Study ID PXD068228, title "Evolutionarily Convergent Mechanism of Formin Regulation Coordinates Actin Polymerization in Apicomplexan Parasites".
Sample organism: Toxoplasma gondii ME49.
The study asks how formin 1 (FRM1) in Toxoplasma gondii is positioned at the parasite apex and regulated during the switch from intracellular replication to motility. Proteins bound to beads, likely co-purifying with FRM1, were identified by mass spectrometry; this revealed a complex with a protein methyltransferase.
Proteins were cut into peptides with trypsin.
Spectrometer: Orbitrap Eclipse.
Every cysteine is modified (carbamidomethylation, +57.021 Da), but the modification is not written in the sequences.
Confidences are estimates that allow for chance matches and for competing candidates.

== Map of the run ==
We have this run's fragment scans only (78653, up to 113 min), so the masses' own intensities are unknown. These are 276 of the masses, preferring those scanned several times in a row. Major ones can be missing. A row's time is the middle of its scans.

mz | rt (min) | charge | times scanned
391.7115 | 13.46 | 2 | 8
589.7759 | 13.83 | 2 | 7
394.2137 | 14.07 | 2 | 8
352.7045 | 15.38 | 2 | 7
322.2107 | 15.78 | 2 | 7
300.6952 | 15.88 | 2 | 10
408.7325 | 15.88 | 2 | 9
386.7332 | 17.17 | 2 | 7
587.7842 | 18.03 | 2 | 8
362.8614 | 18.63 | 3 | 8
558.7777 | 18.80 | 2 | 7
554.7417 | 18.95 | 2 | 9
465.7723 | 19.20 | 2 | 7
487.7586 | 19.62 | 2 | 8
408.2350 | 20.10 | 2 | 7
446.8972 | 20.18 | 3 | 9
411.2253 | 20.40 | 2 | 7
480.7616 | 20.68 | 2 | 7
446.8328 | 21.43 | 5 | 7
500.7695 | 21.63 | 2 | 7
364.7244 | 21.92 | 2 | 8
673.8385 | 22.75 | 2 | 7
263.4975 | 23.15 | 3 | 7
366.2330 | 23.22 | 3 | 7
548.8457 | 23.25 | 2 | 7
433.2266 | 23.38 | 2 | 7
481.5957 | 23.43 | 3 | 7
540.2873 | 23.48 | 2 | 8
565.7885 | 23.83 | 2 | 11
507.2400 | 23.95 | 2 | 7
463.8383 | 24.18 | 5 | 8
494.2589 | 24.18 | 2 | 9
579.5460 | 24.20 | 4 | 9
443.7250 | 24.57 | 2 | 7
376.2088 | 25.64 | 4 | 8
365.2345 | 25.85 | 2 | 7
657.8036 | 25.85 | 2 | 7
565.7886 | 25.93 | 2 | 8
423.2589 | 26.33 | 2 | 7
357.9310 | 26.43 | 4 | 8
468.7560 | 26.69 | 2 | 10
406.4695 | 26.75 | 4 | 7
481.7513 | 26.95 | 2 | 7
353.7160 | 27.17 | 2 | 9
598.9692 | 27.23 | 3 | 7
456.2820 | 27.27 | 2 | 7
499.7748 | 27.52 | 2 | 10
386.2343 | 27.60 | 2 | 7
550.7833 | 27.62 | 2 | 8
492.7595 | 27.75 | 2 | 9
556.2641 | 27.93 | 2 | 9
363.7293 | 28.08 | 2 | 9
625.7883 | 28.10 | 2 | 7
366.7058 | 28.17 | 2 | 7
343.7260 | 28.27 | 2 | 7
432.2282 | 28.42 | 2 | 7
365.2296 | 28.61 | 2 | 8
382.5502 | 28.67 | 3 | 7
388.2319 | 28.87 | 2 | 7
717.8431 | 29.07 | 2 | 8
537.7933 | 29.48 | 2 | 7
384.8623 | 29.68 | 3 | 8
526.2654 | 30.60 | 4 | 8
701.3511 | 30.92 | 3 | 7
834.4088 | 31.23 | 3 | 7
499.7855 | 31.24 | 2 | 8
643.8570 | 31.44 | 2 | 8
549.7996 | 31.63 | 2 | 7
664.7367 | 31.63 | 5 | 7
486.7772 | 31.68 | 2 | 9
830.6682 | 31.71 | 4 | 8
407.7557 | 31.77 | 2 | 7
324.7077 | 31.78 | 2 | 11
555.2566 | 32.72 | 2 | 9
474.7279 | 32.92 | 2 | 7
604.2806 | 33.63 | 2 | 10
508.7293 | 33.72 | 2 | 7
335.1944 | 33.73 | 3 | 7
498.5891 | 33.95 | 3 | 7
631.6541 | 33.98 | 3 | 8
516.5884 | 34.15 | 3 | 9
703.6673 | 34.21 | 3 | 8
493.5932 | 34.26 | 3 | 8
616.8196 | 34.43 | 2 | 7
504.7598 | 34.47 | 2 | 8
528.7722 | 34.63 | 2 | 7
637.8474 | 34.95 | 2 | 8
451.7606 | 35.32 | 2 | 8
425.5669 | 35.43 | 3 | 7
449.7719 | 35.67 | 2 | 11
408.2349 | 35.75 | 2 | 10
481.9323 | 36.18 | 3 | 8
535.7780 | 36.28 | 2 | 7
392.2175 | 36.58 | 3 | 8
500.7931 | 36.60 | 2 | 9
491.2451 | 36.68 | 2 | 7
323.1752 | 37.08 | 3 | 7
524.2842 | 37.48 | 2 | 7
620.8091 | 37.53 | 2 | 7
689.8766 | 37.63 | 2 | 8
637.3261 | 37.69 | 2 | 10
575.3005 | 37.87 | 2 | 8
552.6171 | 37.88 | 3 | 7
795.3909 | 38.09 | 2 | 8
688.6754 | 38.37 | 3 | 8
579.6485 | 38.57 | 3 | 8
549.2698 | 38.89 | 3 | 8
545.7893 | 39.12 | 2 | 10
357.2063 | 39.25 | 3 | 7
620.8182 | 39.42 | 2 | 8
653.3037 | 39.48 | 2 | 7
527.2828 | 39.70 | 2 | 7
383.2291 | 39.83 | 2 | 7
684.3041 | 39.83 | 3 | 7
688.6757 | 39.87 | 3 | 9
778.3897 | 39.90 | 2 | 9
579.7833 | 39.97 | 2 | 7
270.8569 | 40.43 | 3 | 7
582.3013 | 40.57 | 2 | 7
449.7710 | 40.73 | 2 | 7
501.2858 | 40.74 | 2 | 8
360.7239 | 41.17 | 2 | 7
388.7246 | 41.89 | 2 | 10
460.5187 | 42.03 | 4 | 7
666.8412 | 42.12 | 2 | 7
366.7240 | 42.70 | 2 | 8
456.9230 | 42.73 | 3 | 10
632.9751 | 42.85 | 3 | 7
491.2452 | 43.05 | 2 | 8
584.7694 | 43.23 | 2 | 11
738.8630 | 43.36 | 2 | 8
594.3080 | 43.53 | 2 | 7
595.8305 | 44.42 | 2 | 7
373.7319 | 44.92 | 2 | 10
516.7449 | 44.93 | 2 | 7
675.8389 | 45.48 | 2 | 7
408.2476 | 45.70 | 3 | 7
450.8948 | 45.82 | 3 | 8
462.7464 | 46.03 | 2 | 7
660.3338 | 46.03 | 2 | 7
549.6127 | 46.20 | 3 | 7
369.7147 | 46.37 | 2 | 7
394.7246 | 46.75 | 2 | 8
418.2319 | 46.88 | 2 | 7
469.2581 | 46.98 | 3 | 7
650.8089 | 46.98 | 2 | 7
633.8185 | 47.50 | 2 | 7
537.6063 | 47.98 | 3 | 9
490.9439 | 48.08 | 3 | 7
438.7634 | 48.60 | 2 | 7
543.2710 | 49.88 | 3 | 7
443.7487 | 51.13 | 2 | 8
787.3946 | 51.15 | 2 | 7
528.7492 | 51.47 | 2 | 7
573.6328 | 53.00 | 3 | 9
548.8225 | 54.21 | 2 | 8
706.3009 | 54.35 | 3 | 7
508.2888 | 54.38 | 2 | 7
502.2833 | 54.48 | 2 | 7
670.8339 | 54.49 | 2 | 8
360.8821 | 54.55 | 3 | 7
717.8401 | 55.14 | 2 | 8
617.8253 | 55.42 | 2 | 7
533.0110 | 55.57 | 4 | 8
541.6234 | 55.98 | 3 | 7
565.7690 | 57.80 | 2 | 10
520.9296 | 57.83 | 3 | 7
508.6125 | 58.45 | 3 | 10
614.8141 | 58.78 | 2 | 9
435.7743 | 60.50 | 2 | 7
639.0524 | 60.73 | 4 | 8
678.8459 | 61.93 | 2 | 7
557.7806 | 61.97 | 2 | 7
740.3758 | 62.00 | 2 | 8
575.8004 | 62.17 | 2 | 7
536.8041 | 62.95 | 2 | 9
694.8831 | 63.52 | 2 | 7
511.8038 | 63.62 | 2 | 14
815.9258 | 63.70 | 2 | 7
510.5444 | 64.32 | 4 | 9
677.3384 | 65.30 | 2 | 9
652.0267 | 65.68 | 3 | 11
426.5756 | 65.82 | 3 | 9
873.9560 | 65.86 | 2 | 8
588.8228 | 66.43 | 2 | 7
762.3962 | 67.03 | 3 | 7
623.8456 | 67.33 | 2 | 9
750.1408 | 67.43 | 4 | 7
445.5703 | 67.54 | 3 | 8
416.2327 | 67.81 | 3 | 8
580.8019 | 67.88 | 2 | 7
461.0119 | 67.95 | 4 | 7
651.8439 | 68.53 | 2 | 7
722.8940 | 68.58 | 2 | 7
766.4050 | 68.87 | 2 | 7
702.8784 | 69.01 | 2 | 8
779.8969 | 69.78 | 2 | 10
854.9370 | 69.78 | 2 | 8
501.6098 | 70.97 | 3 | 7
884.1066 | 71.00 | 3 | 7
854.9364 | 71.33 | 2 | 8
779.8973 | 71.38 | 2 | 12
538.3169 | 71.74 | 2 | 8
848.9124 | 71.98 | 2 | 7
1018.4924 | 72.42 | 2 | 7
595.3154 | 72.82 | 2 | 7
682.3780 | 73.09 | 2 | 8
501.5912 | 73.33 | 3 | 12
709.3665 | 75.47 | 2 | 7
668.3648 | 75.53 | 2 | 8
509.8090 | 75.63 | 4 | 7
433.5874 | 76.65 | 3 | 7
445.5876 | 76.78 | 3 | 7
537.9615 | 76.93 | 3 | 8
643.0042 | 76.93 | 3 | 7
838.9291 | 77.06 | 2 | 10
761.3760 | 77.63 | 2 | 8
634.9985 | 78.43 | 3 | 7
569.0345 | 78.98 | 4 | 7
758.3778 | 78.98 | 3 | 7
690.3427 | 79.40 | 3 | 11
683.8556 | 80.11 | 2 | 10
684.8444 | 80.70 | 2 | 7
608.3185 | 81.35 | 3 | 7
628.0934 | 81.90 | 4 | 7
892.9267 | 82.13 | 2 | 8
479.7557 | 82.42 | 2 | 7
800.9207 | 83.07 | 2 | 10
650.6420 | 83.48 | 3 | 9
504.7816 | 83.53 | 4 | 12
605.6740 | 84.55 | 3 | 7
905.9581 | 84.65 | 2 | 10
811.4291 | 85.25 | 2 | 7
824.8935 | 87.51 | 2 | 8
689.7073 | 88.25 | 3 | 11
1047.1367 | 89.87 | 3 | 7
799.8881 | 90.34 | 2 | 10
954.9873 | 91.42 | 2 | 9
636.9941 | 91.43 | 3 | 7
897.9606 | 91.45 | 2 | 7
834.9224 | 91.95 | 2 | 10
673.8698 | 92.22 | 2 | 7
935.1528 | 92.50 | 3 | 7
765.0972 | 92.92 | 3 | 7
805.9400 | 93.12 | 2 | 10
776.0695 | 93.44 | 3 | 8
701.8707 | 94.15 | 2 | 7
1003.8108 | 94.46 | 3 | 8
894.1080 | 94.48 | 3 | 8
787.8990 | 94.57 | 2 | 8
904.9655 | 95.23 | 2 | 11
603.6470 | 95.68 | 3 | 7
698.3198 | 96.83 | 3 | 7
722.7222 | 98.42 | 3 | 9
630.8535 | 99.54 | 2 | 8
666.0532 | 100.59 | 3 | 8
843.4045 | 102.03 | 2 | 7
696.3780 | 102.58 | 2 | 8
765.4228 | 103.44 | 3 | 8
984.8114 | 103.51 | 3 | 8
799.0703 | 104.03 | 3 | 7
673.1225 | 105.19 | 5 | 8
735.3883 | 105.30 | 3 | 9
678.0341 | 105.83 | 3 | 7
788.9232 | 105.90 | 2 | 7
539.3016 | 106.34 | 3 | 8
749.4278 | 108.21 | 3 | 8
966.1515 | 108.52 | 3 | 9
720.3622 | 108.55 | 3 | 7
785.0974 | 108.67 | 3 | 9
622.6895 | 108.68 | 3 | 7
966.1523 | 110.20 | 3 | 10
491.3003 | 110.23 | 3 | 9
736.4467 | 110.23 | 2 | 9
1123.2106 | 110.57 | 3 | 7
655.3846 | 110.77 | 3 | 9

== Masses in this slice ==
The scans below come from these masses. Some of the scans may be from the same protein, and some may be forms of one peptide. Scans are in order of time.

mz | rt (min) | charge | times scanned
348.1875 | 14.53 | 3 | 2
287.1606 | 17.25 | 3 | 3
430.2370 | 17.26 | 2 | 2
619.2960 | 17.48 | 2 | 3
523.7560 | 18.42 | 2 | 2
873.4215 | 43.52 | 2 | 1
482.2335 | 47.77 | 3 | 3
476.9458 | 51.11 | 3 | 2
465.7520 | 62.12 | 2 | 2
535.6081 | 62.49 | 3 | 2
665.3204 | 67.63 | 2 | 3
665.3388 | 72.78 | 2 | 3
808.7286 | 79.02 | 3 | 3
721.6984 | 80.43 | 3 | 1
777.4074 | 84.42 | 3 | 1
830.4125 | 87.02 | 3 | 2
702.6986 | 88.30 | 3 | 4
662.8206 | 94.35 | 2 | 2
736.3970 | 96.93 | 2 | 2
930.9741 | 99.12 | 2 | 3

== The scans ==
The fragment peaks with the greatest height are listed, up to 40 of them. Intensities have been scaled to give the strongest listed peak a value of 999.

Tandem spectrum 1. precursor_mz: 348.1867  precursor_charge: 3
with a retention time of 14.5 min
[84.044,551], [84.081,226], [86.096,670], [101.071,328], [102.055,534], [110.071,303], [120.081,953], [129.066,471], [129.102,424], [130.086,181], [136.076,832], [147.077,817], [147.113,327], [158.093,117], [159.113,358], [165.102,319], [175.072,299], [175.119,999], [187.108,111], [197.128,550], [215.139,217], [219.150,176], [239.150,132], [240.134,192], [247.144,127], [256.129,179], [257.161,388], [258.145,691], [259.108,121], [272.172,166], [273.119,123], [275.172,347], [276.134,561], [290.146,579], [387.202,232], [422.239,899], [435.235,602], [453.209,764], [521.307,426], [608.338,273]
What each peak is: [(175.119, "y(1)"), (435.235, "y(3)"), (158.093, "y(1)-NH3"), (84.044, "Imm-Q-NH3"), (86.096, "Imm-L/I"), (101.071, "Imm-Q"), (110.071, "Imm-H"), (136.076, "Imm-Y")]
Matches:
1. TQQHIPYR (confidence 90%)
From: Casein kinase I (Q6QNM1)

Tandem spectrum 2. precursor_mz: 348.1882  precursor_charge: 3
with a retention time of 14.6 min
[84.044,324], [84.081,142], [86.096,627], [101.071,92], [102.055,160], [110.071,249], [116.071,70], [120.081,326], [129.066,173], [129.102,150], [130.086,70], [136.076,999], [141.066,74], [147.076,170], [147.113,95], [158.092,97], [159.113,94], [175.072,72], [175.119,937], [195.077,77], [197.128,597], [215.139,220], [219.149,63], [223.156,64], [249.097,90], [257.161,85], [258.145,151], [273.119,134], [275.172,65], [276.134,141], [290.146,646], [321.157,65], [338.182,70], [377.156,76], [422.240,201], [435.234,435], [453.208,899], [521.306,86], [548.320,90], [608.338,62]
What each peak is: [(175.119, "y(1)"), (338.182, "y(2)"), (435.234, "y(3)"), (548.320, "y(4)"), (158.092, "y(1)-NH3"), (321.157, "y(2)-NH3"), (84.044, "Imm-Q-NH3"), (86.096, "Imm-L/I"), (101.071, "Imm-Q"), (110.071, "Imm-H"), (136.076, "Imm-Y")]
Matches:
1. TQQHIPYR (confidence 90%)
From: Casein kinase I (Q6QNM1)

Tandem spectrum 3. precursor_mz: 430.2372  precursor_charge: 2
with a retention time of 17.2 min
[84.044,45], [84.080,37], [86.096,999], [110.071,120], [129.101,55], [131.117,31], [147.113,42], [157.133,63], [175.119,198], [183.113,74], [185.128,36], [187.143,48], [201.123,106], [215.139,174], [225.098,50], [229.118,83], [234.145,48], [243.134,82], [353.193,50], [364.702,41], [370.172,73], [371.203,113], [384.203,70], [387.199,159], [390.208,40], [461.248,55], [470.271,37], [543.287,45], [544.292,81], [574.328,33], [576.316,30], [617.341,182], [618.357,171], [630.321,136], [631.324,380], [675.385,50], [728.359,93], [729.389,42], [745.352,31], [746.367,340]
What each peak is: [(147.113, "y(1)"), (234.145, "y(2)"), (371.203, "y(3)"), (470.271, "y(4)"), (617.341, "y(5)"), (243.134, "b(2)"), (129.101, "y(1)-H2O"), (353.193, "y(3)-H2O"), (215.139, "a(2)"), (225.098, "int HS"), (384.203, "int FVH"), (84.044, "Imm-E-H2O"), (84.080, "Imm-K-NH3"), (86.096, "Imm-L/I"), (110.071, "Imm-H")]
Matches:
1. IEFVHSK (confidence 99%)
From: Casein kinase I (Q6QNM1)

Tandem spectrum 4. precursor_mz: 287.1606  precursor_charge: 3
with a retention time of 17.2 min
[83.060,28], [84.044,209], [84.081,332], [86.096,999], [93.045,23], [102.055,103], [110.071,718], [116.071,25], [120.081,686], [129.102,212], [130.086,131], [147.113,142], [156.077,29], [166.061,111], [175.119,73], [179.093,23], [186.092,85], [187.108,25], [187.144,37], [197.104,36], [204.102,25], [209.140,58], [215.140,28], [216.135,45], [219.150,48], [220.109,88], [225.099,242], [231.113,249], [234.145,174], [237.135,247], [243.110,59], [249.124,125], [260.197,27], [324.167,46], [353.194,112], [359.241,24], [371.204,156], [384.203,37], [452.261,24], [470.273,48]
Same neutral mass as scan 3, in a different charge state and at about the same time. Recurring here: scan 3's y(1), y(2), y(3) and y(4).
What each peak is: [(147.113, "y(1)"), (234.145, "y(2)"), (371.204, "y(3)"), (470.273, "y(4)"), (129.102, "y(1)-H2O"), (130.086, "y(1)-NH3"), (216.135, "y(2)-H2O"), (353.194, "y(3)-H2O"), (452.261, "y(4)-H2O"), (215.140, "a(2)"), (197.104, "int HS-CO"), (209.140, "int VH-CO"), (225.099, "int HS"), (237.135, "int VH"), (324.167, "int VHS"), (384.203, "int FVH"), (84.044, "Imm-E-H2O"), (84.081, "Imm-K-NH3"), (86.096, "Imm-L/I"), (102.055, "Imm-E"), (110.071, "Imm-H"), (120.081, "Imm-F")]
Matches:
1. IEFVHSK (confidence 99%)
From: Casein kinase I (Q6QNM1)

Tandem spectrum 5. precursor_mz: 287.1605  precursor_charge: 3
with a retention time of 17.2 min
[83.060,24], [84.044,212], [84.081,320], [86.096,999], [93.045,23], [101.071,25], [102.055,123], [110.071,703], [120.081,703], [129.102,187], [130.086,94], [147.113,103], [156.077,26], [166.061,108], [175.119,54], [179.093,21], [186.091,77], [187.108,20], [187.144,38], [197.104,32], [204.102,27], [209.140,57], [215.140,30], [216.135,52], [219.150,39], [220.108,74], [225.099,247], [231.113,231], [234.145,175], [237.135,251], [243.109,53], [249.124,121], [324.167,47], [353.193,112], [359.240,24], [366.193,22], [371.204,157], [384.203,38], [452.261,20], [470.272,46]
Same neutral mass as scan 3, at another charge and at about the same time. The peaks in common include that scan's y(1), y(2), y(3) and y(4).
What each peak is: [(147.113, "y(1)"), (234.145, "y(2)"), (371.204, "y(3)"), (470.272, "y(4)"), (129.102, "y(1)-H2O"), (130.086, "y(1)-NH3"), (216.135, "y(2)-H2O"), (353.193, "y(3)-H2O"), (452.261, "y(4)-H2O"), (215.140, "a(2)"), (197.104, "int HS-CO"), (209.140, "int VH-CO"), (225.099, "int HS"), (237.135, "int VH"), (324.167, "int VHS"), (384.203, "int FVH"), (84.044, "Imm-E-H2O"), (84.081, "Imm-K-NH3"), (86.096, "Imm-L/I"), (102.055, "Imm-E"), (110.071, "Imm-H"), (120.081, "Imm-F")]
Matches:
1. IEFVHSK (confidence 99%)
From: Casein kinase I (Q6QNM1)

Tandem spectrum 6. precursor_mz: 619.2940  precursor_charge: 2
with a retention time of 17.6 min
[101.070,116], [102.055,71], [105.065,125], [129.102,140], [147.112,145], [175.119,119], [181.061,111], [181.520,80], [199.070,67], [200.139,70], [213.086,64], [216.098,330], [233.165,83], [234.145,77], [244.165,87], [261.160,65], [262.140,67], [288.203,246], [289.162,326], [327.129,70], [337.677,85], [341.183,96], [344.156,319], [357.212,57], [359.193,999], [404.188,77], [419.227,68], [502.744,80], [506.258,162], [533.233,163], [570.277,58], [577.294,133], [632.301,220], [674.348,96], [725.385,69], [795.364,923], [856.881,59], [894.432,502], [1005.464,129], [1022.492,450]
What each peak is: [(175.119, "y(1)"), (289.162, "y(2)"), (404.188, "y(3)"), (533.233, "y(4)"), (632.301, "y(5)"), (795.364, "y(6)"), (894.432, "y(7)"), (1022.492, "y(8)"), (216.098, "b(2)"), (344.156, "b(3)"), (1005.464, "y(8)-NH3"), (502.744, "y(8)-H2O²⁺"), (199.070, "b(2)-NH3"), (327.129, "b(3)-NH3"), (101.070, "Imm-Q"), (102.055, "Imm-E")]
Matches:
1. SQQVYVEDNR (confidence 99%)
From: Casein kinase I (Q6QNM1)

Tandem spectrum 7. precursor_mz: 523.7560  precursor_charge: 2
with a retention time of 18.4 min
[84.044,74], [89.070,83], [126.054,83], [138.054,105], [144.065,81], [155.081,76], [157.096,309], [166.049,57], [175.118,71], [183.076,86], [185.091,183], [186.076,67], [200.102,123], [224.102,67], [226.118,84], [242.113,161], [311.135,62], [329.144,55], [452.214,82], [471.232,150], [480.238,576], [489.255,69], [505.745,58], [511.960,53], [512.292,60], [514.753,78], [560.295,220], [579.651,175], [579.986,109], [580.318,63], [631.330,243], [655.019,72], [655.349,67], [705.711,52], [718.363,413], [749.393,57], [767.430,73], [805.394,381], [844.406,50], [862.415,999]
What each peak is: [(175.118, "y(1)"), (489.255, "y(3)"), (560.295, "y(4)"), (631.330, "y(5)"), (718.363, "y(6)"), (805.394, "y(7)"), (862.415, "y(8)"), (480.238, "y(9)²⁺"), (185.091, "b(2)"), (242.113, "b(3)"), (329.144, "b(4)"), (844.406, "y(8)-H2O"), (471.232, "y(9)-H2O²⁺"), (224.102, "b(3)-H2O"), (311.135, "b(4)-H2O"), (157.096, "a(2)"), (514.753, "precursor-H2O²⁺"), (155.081, "int PG"), (200.102, "int AQ"), (84.044, "Imm-Q-NH3")]
Matches:
1. SPGSSAAQWR (confidence 99%)
From: Uncharacterized protein (TGME49_275650, S8GTL7)

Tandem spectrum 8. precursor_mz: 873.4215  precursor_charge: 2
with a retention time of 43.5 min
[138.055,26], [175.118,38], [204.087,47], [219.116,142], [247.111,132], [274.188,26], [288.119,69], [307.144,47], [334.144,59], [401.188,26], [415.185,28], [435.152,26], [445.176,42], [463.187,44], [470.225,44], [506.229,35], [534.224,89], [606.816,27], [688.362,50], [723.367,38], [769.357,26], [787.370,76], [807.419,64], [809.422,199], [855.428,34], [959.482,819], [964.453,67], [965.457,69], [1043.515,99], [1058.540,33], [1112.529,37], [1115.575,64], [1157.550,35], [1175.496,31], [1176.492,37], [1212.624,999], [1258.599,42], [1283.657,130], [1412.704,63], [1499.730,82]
What each peak is: [(175.118, "y(1)"), (274.188, "y(2)"), (688.362, "y(6)"), (959.482, "y(9)"), (1058.540, "y(10)"), (1115.575, "y(11)"), (1212.624, "y(12)"), (606.816, "y(12)²⁺"), (1283.657, "y(13)"), (1412.704, "y(14)"), (1499.730, "y(15)"), (247.111, "b(2)"), (334.144, "b(3)"), (463.187, "b(4)"), (534.224, "b(5)"), (787.370, "b(8)"), (445.176, "b(4)-H2O"), (470.225, "b(5)-CH4SO"), (723.367, "b(8)-CH4SO"), (769.357, "b(8)-H2O"), (219.116, "a(2)"), (506.229, "a(5)"), (288.119, "int SEA"), (415.185, "int PSTE")]
Matches:
1. M(ox)VSEAPGVPSSPSTEVR (confidence 99%)
From: Uncharacterized protein (TGME49_275650, S8GTL7)

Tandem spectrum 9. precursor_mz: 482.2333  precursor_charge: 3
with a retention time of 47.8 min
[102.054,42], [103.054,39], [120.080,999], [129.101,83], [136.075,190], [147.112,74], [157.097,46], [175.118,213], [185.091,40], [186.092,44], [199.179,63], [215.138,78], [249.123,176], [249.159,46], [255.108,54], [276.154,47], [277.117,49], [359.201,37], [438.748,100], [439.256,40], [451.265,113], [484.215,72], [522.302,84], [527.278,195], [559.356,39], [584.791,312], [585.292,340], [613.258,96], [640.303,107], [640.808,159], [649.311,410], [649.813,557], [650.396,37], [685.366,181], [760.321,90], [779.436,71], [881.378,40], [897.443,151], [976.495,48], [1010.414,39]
What each peak is: [(175.118, "y(1)"), (451.265, "y(3)"), (522.302, "y(4)"), (685.366, "y(5)"), (897.443, "y(7)"), (527.278, "y(8)²⁺"), (584.791, "y(9)²⁺"), (649.311, "y(10)²⁺"), (277.117, "b(2)"), (760.321, "b(6)"), (640.303, "y(10)-H2O²⁺"), (249.123, "a(2)"), (484.215, "int DRPD"), (102.054, "Imm-E"), (120.080, "Imm-F"), (136.075, "Imm-Y"), (585.292, "y(9)²⁺ 13C"), (640.808, "y(10)-H2O²⁺ 13C"), (649.813, "y(10)²⁺ 13C")]
Matches:
1. FEDRPDYAYLR (confidence 99%)
From: Casein kinase I (Q6QNM1)

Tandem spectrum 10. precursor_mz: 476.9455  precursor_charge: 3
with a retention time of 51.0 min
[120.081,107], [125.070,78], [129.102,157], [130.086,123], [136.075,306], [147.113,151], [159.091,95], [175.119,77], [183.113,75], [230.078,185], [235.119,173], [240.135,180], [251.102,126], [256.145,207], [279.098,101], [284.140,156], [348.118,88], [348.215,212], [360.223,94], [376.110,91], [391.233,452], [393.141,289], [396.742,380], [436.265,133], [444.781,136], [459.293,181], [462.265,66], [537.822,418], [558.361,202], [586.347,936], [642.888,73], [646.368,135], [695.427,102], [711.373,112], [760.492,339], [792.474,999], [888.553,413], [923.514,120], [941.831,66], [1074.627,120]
What each peak is: [(147.113, "y(1)"), (760.492, "y(7)"), (888.553, "y(8)"), (444.781, "y(8)²⁺"), (1074.627, "y(9)"), (537.822, "y(9)²⁺"), (586.347, "y(10)²⁺"), (391.233, "y(10)³⁺"), (642.888, "y(11)²⁺"), (129.102, "y(1)-H2O"), (130.086, "y(1)-NH3"), (436.265, "y(8)-NH3²⁺"), (240.135, "b(3)-H2O"), (159.091, "Imm-W")]
Matches:
1. GSLPWQGLK(me3)ATTK (confidence 80%)
From: Casein kinase I (Q6QNM1), if the peptide is right

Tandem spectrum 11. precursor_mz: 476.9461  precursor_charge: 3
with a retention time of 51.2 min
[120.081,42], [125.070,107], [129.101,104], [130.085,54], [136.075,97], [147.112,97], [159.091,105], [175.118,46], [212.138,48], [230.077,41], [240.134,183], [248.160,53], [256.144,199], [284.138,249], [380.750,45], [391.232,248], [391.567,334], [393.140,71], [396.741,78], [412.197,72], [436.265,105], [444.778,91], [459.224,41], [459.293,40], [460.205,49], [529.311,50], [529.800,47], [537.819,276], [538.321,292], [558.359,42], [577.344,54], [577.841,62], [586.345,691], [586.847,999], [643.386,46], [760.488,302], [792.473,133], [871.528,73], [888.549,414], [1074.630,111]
What each peak is: [(147.112, "y(1)"), (248.160, "y(2)"), (760.488, "y(7)"), (380.750, "y(7)²⁺"), (888.549, "y(8)"), (444.778, "y(8)²⁺"), (1074.630, "y(9)"), (537.819, "y(9)²⁺"), (586.345, "y(10)²⁺"), (391.232, "y(10)³⁺"), (129.101, "y(1)-H2O"), (130.085, "y(1)-NH3"), (871.528, "y(8)-NH3"), (436.265, "y(8)-NH3²⁺"), (577.344, "y(10)-H2O²⁺"), (240.134, "b(3)-H2O"), (256.144, "int PW-CO"), (284.138, "int PW"), (412.197, "int PWQ"), (159.091, "Imm-W"), (391.567, "y(10)³⁺ 13C"), (538.321, "y(9)²⁺ 13C"), (577.841, "y(10)-H2O²⁺ 13C"), (586.847, "y(10)²⁺ 13C")]
Matches:
1. GSLPWQGLK(me3)ATTK (confidence 85%)
From: Casein kinase I (Q6QNM1)

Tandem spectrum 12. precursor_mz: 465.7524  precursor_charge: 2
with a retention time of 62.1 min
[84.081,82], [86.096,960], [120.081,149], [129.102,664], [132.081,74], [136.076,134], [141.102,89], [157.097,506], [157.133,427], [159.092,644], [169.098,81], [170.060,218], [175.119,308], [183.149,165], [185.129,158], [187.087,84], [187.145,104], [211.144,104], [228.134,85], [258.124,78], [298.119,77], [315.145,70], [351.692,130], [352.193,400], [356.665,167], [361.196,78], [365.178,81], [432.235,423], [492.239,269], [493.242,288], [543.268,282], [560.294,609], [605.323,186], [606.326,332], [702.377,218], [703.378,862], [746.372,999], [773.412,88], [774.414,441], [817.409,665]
What each peak is: [(175.119, "y(1)"), (361.196, "y(2)"), (432.235, "y(3)"), (560.294, "y(4)"), (746.372, "y(5)"), (817.409, "y(6)"), (185.129, "b(2)"), (543.268, "y(4)-NH3"), (365.178, "y(5)-NH3²⁺"), (157.133, "a(2)"), (258.124, "int AW"), (315.145, "int WQ"), (86.096, "Imm-L/I"), (159.092, "Imm-W")]
Matches:
1. LAWQAWR (confidence 99%)
From: Uncharacterized protein (TGME49_275650, S8GTL7)

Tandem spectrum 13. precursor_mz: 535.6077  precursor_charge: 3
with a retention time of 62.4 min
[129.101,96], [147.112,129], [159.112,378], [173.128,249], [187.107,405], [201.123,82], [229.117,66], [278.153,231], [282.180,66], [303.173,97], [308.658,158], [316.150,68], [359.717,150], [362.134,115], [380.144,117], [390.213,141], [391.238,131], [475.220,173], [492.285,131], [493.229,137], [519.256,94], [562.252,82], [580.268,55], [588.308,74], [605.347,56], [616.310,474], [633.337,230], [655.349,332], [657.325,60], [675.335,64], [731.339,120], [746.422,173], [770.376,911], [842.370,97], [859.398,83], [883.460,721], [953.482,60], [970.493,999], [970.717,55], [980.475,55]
What each peak is: [(147.112, "y(1)"), (390.213, "y(3)"), (519.256, "y(4)"), (616.310, "y(5)"), (308.658, "y(5)²⁺"), (731.339, "y(6)"), (859.398, "y(7)"), (633.337, "b(6)"), (746.422, "b(7)"), (129.101, "y(1)-H2O"), (842.370, "y(7)-NH3")]
Matches:
1. GPLHEVLQDPEGWK (confidence 99%)
From: Uncharacterized protein (TGME49_275650, S8GTL7)
Further peaks fit a co-eluting peptide: VSIDYTIMK (2+, m/z 535.28): b(2) 187.107, y(2) 278.153, y(3) 391.238, y(4) 492.285, y(5) 655.349, y(6) 770.376, y(7) 883.460, y(8) 970.493

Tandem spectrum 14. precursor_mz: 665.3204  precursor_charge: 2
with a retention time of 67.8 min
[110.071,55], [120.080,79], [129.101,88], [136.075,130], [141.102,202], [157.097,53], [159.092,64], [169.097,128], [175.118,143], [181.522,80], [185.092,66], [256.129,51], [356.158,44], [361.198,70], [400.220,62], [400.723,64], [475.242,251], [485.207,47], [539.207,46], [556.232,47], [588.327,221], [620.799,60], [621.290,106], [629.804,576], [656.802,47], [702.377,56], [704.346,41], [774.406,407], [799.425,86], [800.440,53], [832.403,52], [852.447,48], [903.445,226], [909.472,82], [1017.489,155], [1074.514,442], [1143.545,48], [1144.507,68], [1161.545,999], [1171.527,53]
What each peak is: [(175.118, "y(1)"), (361.198, "y(2)"), (475.242, "y(3)"), (588.327, "y(4)"), (774.406, "y(5)"), (903.445, "y(6)"), (1017.489, "y(7)"), (1074.514, "y(8)"), (1161.545, "y(9)"), (629.804, "y(10)²⁺"), (169.097, "b(2)"), (256.129, "b(3)"), (556.232, "b(6)"), (1143.545, "y(9)-H2O"), (1144.507, "y(9)-NH3"), (620.799, "y(10)-H2O²⁺"), (621.290, "y(10)-NH3²⁺"), (539.207, "b(6)-NH3"), (141.102, "a(2)"), (656.802, "precursor-NH3²⁺"), (157.097, "int PS-CO"), (185.092, "int PS"), (356.158, "int PSGN"), (159.092, "Imm-W")]
Matches:
1. APSGNEWINWR (confidence 99%)
From: Uncharacterized protein (TGME49_275650, S8GTL7)

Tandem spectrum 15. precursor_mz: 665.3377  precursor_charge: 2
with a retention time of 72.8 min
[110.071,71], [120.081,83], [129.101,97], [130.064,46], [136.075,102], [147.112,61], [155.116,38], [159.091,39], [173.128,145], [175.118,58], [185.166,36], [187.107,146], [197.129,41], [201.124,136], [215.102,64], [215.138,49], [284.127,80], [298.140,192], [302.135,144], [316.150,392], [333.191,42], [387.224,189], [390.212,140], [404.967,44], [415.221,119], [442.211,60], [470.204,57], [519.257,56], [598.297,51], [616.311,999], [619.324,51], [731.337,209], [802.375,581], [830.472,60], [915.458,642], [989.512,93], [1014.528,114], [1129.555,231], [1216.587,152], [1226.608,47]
What each peak is: [(147.112, "y(1)"), (333.191, "y(2)"), (390.212, "y(3)"), (519.257, "y(4)"), (616.311, "y(5)"), (731.337, "y(6)"), (802.375, "y(7)"), (915.458, "y(8)"), (1014.528, "y(9)"), (1129.555, "y(10)"), (1216.587, "y(11)"), (201.124, "b(2)"), (316.150, "b(3)"), (415.221, "b(4)"), (129.101, "y(1)-H2O"), (598.297, "y(5)-H2O"), (298.140, "b(3)-H2O"), (173.128, "a(2)"), (387.224, "a(4)"), (187.107, "int DV-CO"), (215.102, "int DV"), (284.127, "int ADP"), (302.135, "int SDV"), (470.204, "int PEGW"), (159.091, "Imm-W")]
Matches:
1. LSDVLADPEGWK (confidence 99%)
From: Uncharacterized protein (TGME49_275650, S8GTL7)

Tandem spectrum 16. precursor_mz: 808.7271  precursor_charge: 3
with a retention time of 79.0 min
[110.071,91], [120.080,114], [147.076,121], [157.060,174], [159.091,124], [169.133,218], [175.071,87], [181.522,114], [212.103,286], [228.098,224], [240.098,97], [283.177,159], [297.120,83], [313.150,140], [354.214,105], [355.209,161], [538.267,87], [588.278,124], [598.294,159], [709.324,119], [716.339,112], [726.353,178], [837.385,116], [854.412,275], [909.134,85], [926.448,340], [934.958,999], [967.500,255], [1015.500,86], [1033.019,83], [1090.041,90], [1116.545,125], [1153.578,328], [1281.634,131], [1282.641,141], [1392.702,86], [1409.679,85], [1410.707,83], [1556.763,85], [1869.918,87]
What each peak is: [(355.209, "y(3)"), (598.294, "y(5)"), (726.353, "y(6)"), (854.412, "y(7)"), (967.500, "y(8)"), (1153.578, "y(9)"), (1281.634, "y(10)"), (1556.763, "y(12)"), (934.958, "y(15)²⁺"), (1033.019, "y(17)²⁺"), (1090.041, "y(19)²⁺"), (175.071, "b(2)"), (709.324, "y(6)-NH3"), (837.385, "y(7)-NH3"), (926.448, "y(15)-NH3²⁺"), (1116.545, "y(20)-H2O²⁺"), (157.060, "b(2)-H2O"), (228.098, "b(3)-H2O"), (538.267, "b(7)-H2O"), (147.076, "a(2)"), (212.103, "int PN"), (313.150, "int PNT"), (588.278, "int PNTFQ"), (716.339, "int PNTFQQ"), (110.071, "Imm-H"), (120.080, "Imm-F"), (159.091, "Imm-W"), (1282.641, "y(10) 13C")]
Matches:
1. SSAGGPVPNTFQQWLQQNEHAK (confidence 99%)
From: Uncharacterized protein (TGME49_275650, S8GTL7)

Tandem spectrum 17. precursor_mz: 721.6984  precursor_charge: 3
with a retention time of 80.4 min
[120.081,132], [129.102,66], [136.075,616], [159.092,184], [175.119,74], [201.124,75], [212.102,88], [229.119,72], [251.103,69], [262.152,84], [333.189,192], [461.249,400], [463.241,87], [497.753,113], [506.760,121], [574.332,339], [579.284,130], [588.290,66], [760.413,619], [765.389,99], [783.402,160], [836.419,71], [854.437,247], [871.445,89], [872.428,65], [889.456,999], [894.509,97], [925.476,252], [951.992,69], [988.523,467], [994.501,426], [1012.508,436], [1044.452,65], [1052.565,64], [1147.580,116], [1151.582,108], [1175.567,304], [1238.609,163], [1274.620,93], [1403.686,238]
What each peak is: [(175.119, "y(1)"), (262.152, "y(2)"), (333.189, "y(3)"), (461.249, "y(4)"), (574.332, "y(5)"), (760.413, "y(6)"), (889.456, "y(7)"), (988.523, "y(8)"), (1151.582, "y(9)"), (1238.609, "y(10)"), (783.402, "b(7)"), (854.437, "b(8)"), (925.476, "b(9)"), (463.241, "b(9)²⁺"), (1012.508, "b(10)"), (506.760, "b(10)²⁺"), (1175.567, "b(11)"), (588.290, "b(11)²⁺"), (1403.686, "b(13)"), (871.445, "y(7)-H2O"), (872.428, "y(7)-NH3"), (765.389, "b(7)-H2O"), (994.501, "b(10)-H2O"), (497.753, "b(10)-H2O²⁺"), (579.284, "b(11)-H2O²⁺"), (1147.580, "a(11)"), (201.124, "int VE-CO"), (229.119, "int VE"), (251.103, "int SY"), (136.075, "Imm-Y"), (159.092, "Imm-W")]
Matches:
1. ETAREPVAASYVEWLQASR (confidence 99%)
From: Uncharacterized protein (TGME49_275650, S8GTL7)

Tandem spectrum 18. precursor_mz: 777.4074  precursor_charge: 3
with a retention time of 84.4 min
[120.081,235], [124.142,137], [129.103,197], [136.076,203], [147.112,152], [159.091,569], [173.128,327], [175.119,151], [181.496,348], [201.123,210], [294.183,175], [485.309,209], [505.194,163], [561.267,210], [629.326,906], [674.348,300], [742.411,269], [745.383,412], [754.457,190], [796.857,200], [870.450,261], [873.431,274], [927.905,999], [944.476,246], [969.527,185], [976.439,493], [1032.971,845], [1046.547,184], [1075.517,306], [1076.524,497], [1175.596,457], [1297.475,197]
What each peak is: [(147.112, "y(1)"), (629.326, "y(5)"), (742.411, "y(6)"), (969.527, "y(8)"), (485.309, "b(5)"), (754.457, "b(8)"), (1046.547, "b(10)"), (1175.596, "b(11)"), (129.103, "y(1)-H2O"), (136.076, "Imm-Y"), (159.091, "Imm-W")]
Matches:
1. KGVSLPATYEEWVQLPEQQK (confidence 90%)
From: Uncharacterized protein (TGME49_275650, S8GTL7)

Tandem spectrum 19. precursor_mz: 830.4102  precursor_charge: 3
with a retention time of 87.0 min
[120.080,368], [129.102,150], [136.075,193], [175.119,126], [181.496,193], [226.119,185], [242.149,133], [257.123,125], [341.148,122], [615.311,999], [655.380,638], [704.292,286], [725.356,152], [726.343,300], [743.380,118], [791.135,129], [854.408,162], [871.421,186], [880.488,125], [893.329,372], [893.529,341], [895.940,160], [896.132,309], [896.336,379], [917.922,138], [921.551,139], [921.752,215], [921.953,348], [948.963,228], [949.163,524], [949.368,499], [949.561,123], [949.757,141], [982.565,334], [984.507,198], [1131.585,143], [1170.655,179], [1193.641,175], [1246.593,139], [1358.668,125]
What each peak is: [(615.311, "y(5)"), (743.380, "y(6)"), (871.421, "y(7)"), (984.507, "y(8)"), (1131.585, "y(9)"), (1246.593, "y(10)"), (917.922, "y(15)²⁺"), (655.380, "b(6)"), (880.488, "b(8)"), (1358.668, "b(12)"), (129.102, "y(1)-H2O"), (725.356, "y(6)-H2O"), (726.343, "y(6)-NH3"), (854.408, "y(7)-NH3"), (226.119, "b(2)-NH3"), (242.149, "int LQ"), (257.123, "int QQ"), (341.148, "int QPD"), (704.292, "int PQSFED"), (120.080, "Imm-F")]
Matches:
1. KNVVDVPQSFEDFLQQPDQQK (confidence 90%)
From: Uncharacterized protein (TGME49_275650, S8GTL7)

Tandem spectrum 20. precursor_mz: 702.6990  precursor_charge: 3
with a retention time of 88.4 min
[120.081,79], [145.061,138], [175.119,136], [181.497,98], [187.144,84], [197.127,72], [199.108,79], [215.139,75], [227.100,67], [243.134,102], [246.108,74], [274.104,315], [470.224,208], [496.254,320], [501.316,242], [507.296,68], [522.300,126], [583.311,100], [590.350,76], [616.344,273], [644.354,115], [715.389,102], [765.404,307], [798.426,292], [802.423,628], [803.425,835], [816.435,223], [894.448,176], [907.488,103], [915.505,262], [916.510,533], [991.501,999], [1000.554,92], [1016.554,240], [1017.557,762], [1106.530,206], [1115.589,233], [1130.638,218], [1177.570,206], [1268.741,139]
What each peak is: [(175.119, "y(1)"), (522.300, "y(4)"), (765.404, "y(6)"), (894.448, "y(7)"), (991.501, "y(8)"), (496.254, "y(8)²⁺"), (1106.530, "y(9)"), (1177.570, "y(10)"), (644.354, "b(7)"), (715.389, "b(8)"), (816.435, "b(9)"), (1000.554, "b(11)"), (1115.589, "b(12)"), (798.426, "b(9)-H2O"), (507.296, "int PGPLAA")]
Matches:
1. AHPGPLAATLADPEGWALYR (confidence 99%)
From: Uncharacterized protein (TGME49_275650, S8GTL7)

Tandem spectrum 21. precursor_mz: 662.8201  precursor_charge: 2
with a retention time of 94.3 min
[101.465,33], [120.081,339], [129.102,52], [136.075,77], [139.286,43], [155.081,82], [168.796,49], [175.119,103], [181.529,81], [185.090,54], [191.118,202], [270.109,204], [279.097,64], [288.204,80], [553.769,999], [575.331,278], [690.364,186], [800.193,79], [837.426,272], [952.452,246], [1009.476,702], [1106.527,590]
What each peak is: [(175.119, "y(1)"), (288.204, "y(2)"), (575.331, "y(4)"), (690.364, "y(5)"), (837.426, "y(6)"), (952.452, "y(7)"), (1009.476, "y(8)"), (1106.527, "y(9)"), (553.769, "y(9)²⁺"), (191.118, "a(2)"), (155.081, "int PG"), (270.109, "int PGD"), (120.081, "Imm-F")]
Matches:
1. AFPGDFDTWLR (confidence 99%)
From: Uncharacterized protein (TGME49_275650, S8GTL7)

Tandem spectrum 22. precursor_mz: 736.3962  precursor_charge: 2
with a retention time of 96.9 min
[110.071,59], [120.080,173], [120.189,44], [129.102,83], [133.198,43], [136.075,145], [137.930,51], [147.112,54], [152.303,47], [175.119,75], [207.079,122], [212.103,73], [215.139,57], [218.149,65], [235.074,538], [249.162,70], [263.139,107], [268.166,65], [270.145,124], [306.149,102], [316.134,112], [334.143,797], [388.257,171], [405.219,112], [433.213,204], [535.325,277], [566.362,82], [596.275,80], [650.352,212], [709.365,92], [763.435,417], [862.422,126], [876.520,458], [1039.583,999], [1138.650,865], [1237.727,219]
What each peak is: [(147.112, "y(1)"), (218.149, "y(2)"), (388.257, "y(4)"), (535.325, "y(5)"), (650.352, "y(6)"), (763.435, "y(7)"), (876.520, "y(8)"), (1039.583, "y(9)"), (1138.650, "y(10)"), (1237.727, "y(11)"), (235.074, "b(2)"), (334.143, "b(3)"), (433.213, "b(4)"), (596.275, "b(5)"), (709.365, "b(6)"), (129.102, "y(1)-H2O"), (270.145, "b(3)-CH4SO"), (316.134, "b(3)-H2O"), (207.079, "a(2)"), (306.149, "a(3)"), (405.219, "a(4)"), (263.139, "int VY"), (120.080, "Imm-F"), (136.075, "Imm-Y")]
Matches:
1. M(ox)SVVYIIDFGLAK (confidence 99%)
From: Casein kinase I (Q6QNM1)

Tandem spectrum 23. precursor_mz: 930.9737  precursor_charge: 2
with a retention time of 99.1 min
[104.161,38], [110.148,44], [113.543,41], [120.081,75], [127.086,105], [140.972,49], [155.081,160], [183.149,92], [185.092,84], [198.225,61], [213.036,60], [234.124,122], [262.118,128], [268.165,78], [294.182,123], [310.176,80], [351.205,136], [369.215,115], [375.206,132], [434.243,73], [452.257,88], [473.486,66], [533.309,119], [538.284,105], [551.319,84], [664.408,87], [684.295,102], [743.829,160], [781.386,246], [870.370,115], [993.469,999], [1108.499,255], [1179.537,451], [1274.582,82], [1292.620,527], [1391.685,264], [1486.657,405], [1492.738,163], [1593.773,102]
What each peak is: [(310.176, "y(2)"), (538.284, "y(4)"), (781.386, "y(6)"), (993.469, "y(8)"), (1108.499, "y(9)"), (1179.537, "y(10)"), (1292.620, "y(11)"), (1391.685, "y(12)"), (1492.738, "y(13)"), (1593.773, "y(14)"), (155.081, "b(2)"), (268.165, "b(3)"), (369.215, "b(4)"), (1274.582, "y(11)-H2O"), (351.205, "b(4)-H2O"), (452.257, "b(5)-H2O"), (551.319, "b(6)-H2O"), (664.408, "b(7)-H2O"), (127.086, "a(2)"), (684.295, "int PDGWDL")]
Matches:
1. GPLTTVLADPDGWDLYK (confidence 99%)
From: Uncharacterized protein (TGME49_275650, S8GTL7)

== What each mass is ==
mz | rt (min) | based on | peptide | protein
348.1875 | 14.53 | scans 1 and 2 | TQQHIPYR | Casein kinase I (Q6QNM1)
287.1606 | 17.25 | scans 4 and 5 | IEFVHSK | Casein kinase I (Q6QNM1)
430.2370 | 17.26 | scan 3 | IEFVHSK | Casein kinase I (Q6QNM1)
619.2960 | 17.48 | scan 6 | SQQVYVEDNR | Casein kinase I (Q6QNM1)
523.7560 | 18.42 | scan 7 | SPGSSAAQWR | Uncharacterized protein (S8GTL7)
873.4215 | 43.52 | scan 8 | M(ox)VSEAPGVPSSPSTEVR | Uncharacterized protein (S8GTL7)
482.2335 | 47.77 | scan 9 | FEDRPDYAYLR | Casein kinase I (Q6QNM1)
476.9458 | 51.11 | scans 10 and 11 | GSLPWQGLK(me3)ATTK | Casein kinase I (Q6QNM1)
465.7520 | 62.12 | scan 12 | LAWQAWR | Uncharacterized protein (S8GTL7)
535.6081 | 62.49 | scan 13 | GPLHEVLQDPEGWK | Uncharacterized protein (S8GTL7)
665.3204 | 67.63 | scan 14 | APSGNEWINWR | Uncharacterized protein (S8GTL7)
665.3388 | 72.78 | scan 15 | LSDVLADPEGWK | Uncharacterized protein (S8GTL7)
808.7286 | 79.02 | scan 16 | SSAGGPVPNTFQQWLQQNEHAK | Uncharacterized protein (S8GTL7)
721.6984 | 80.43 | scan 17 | ETAREPVAASYVEWLQASR | Uncharacterized protein (S8GTL7)
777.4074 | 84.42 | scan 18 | KGVSLPATYEEWVQLPEQQK | Uncharacterized protein (S8GTL7)
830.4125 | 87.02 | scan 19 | KNVVDVPQSFEDFLQQPDQQK | Uncharacterized protein (S8GTL7)
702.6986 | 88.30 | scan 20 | AHPGPLAATLADPEGWALYR | Uncharacterized protein (S8GTL7)
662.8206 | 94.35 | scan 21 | AFPGDFDTWLR | Uncharacterized protein (S8GTL7)
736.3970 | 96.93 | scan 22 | M(ox)SVVYIIDFGLAK | Casein kinase I (Q6QNM1)
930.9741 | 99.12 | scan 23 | GPLTTVLADPDGWDLYK | Uncharacterized protein (S8GTL7)

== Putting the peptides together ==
- Scans 1, 2, 3, 4, 5, 6, 9, 11 and 22: 6 peptides of Casein kinase I (Q6QNM1). These scans cover residues 116-122, 142-154, 161-168, 209-221, 260-270 and 304-313 of its 324 residues. Scan 10 may belong here too.
- Scans 7, 8, 12, 13, 14, 15, 16, 17, 18, 19, 20, 21 and 23: 13 peptides of Uncharacterized protein (TGME49_275650, S8GTL7). These scans cover residues 16-32, 68-89, 154-173, 289-308, 367-376, 410-420, 540-546, 589-599, 604-617, 626-646, 719-735, 831-842 and 849-867 of its 877 residues.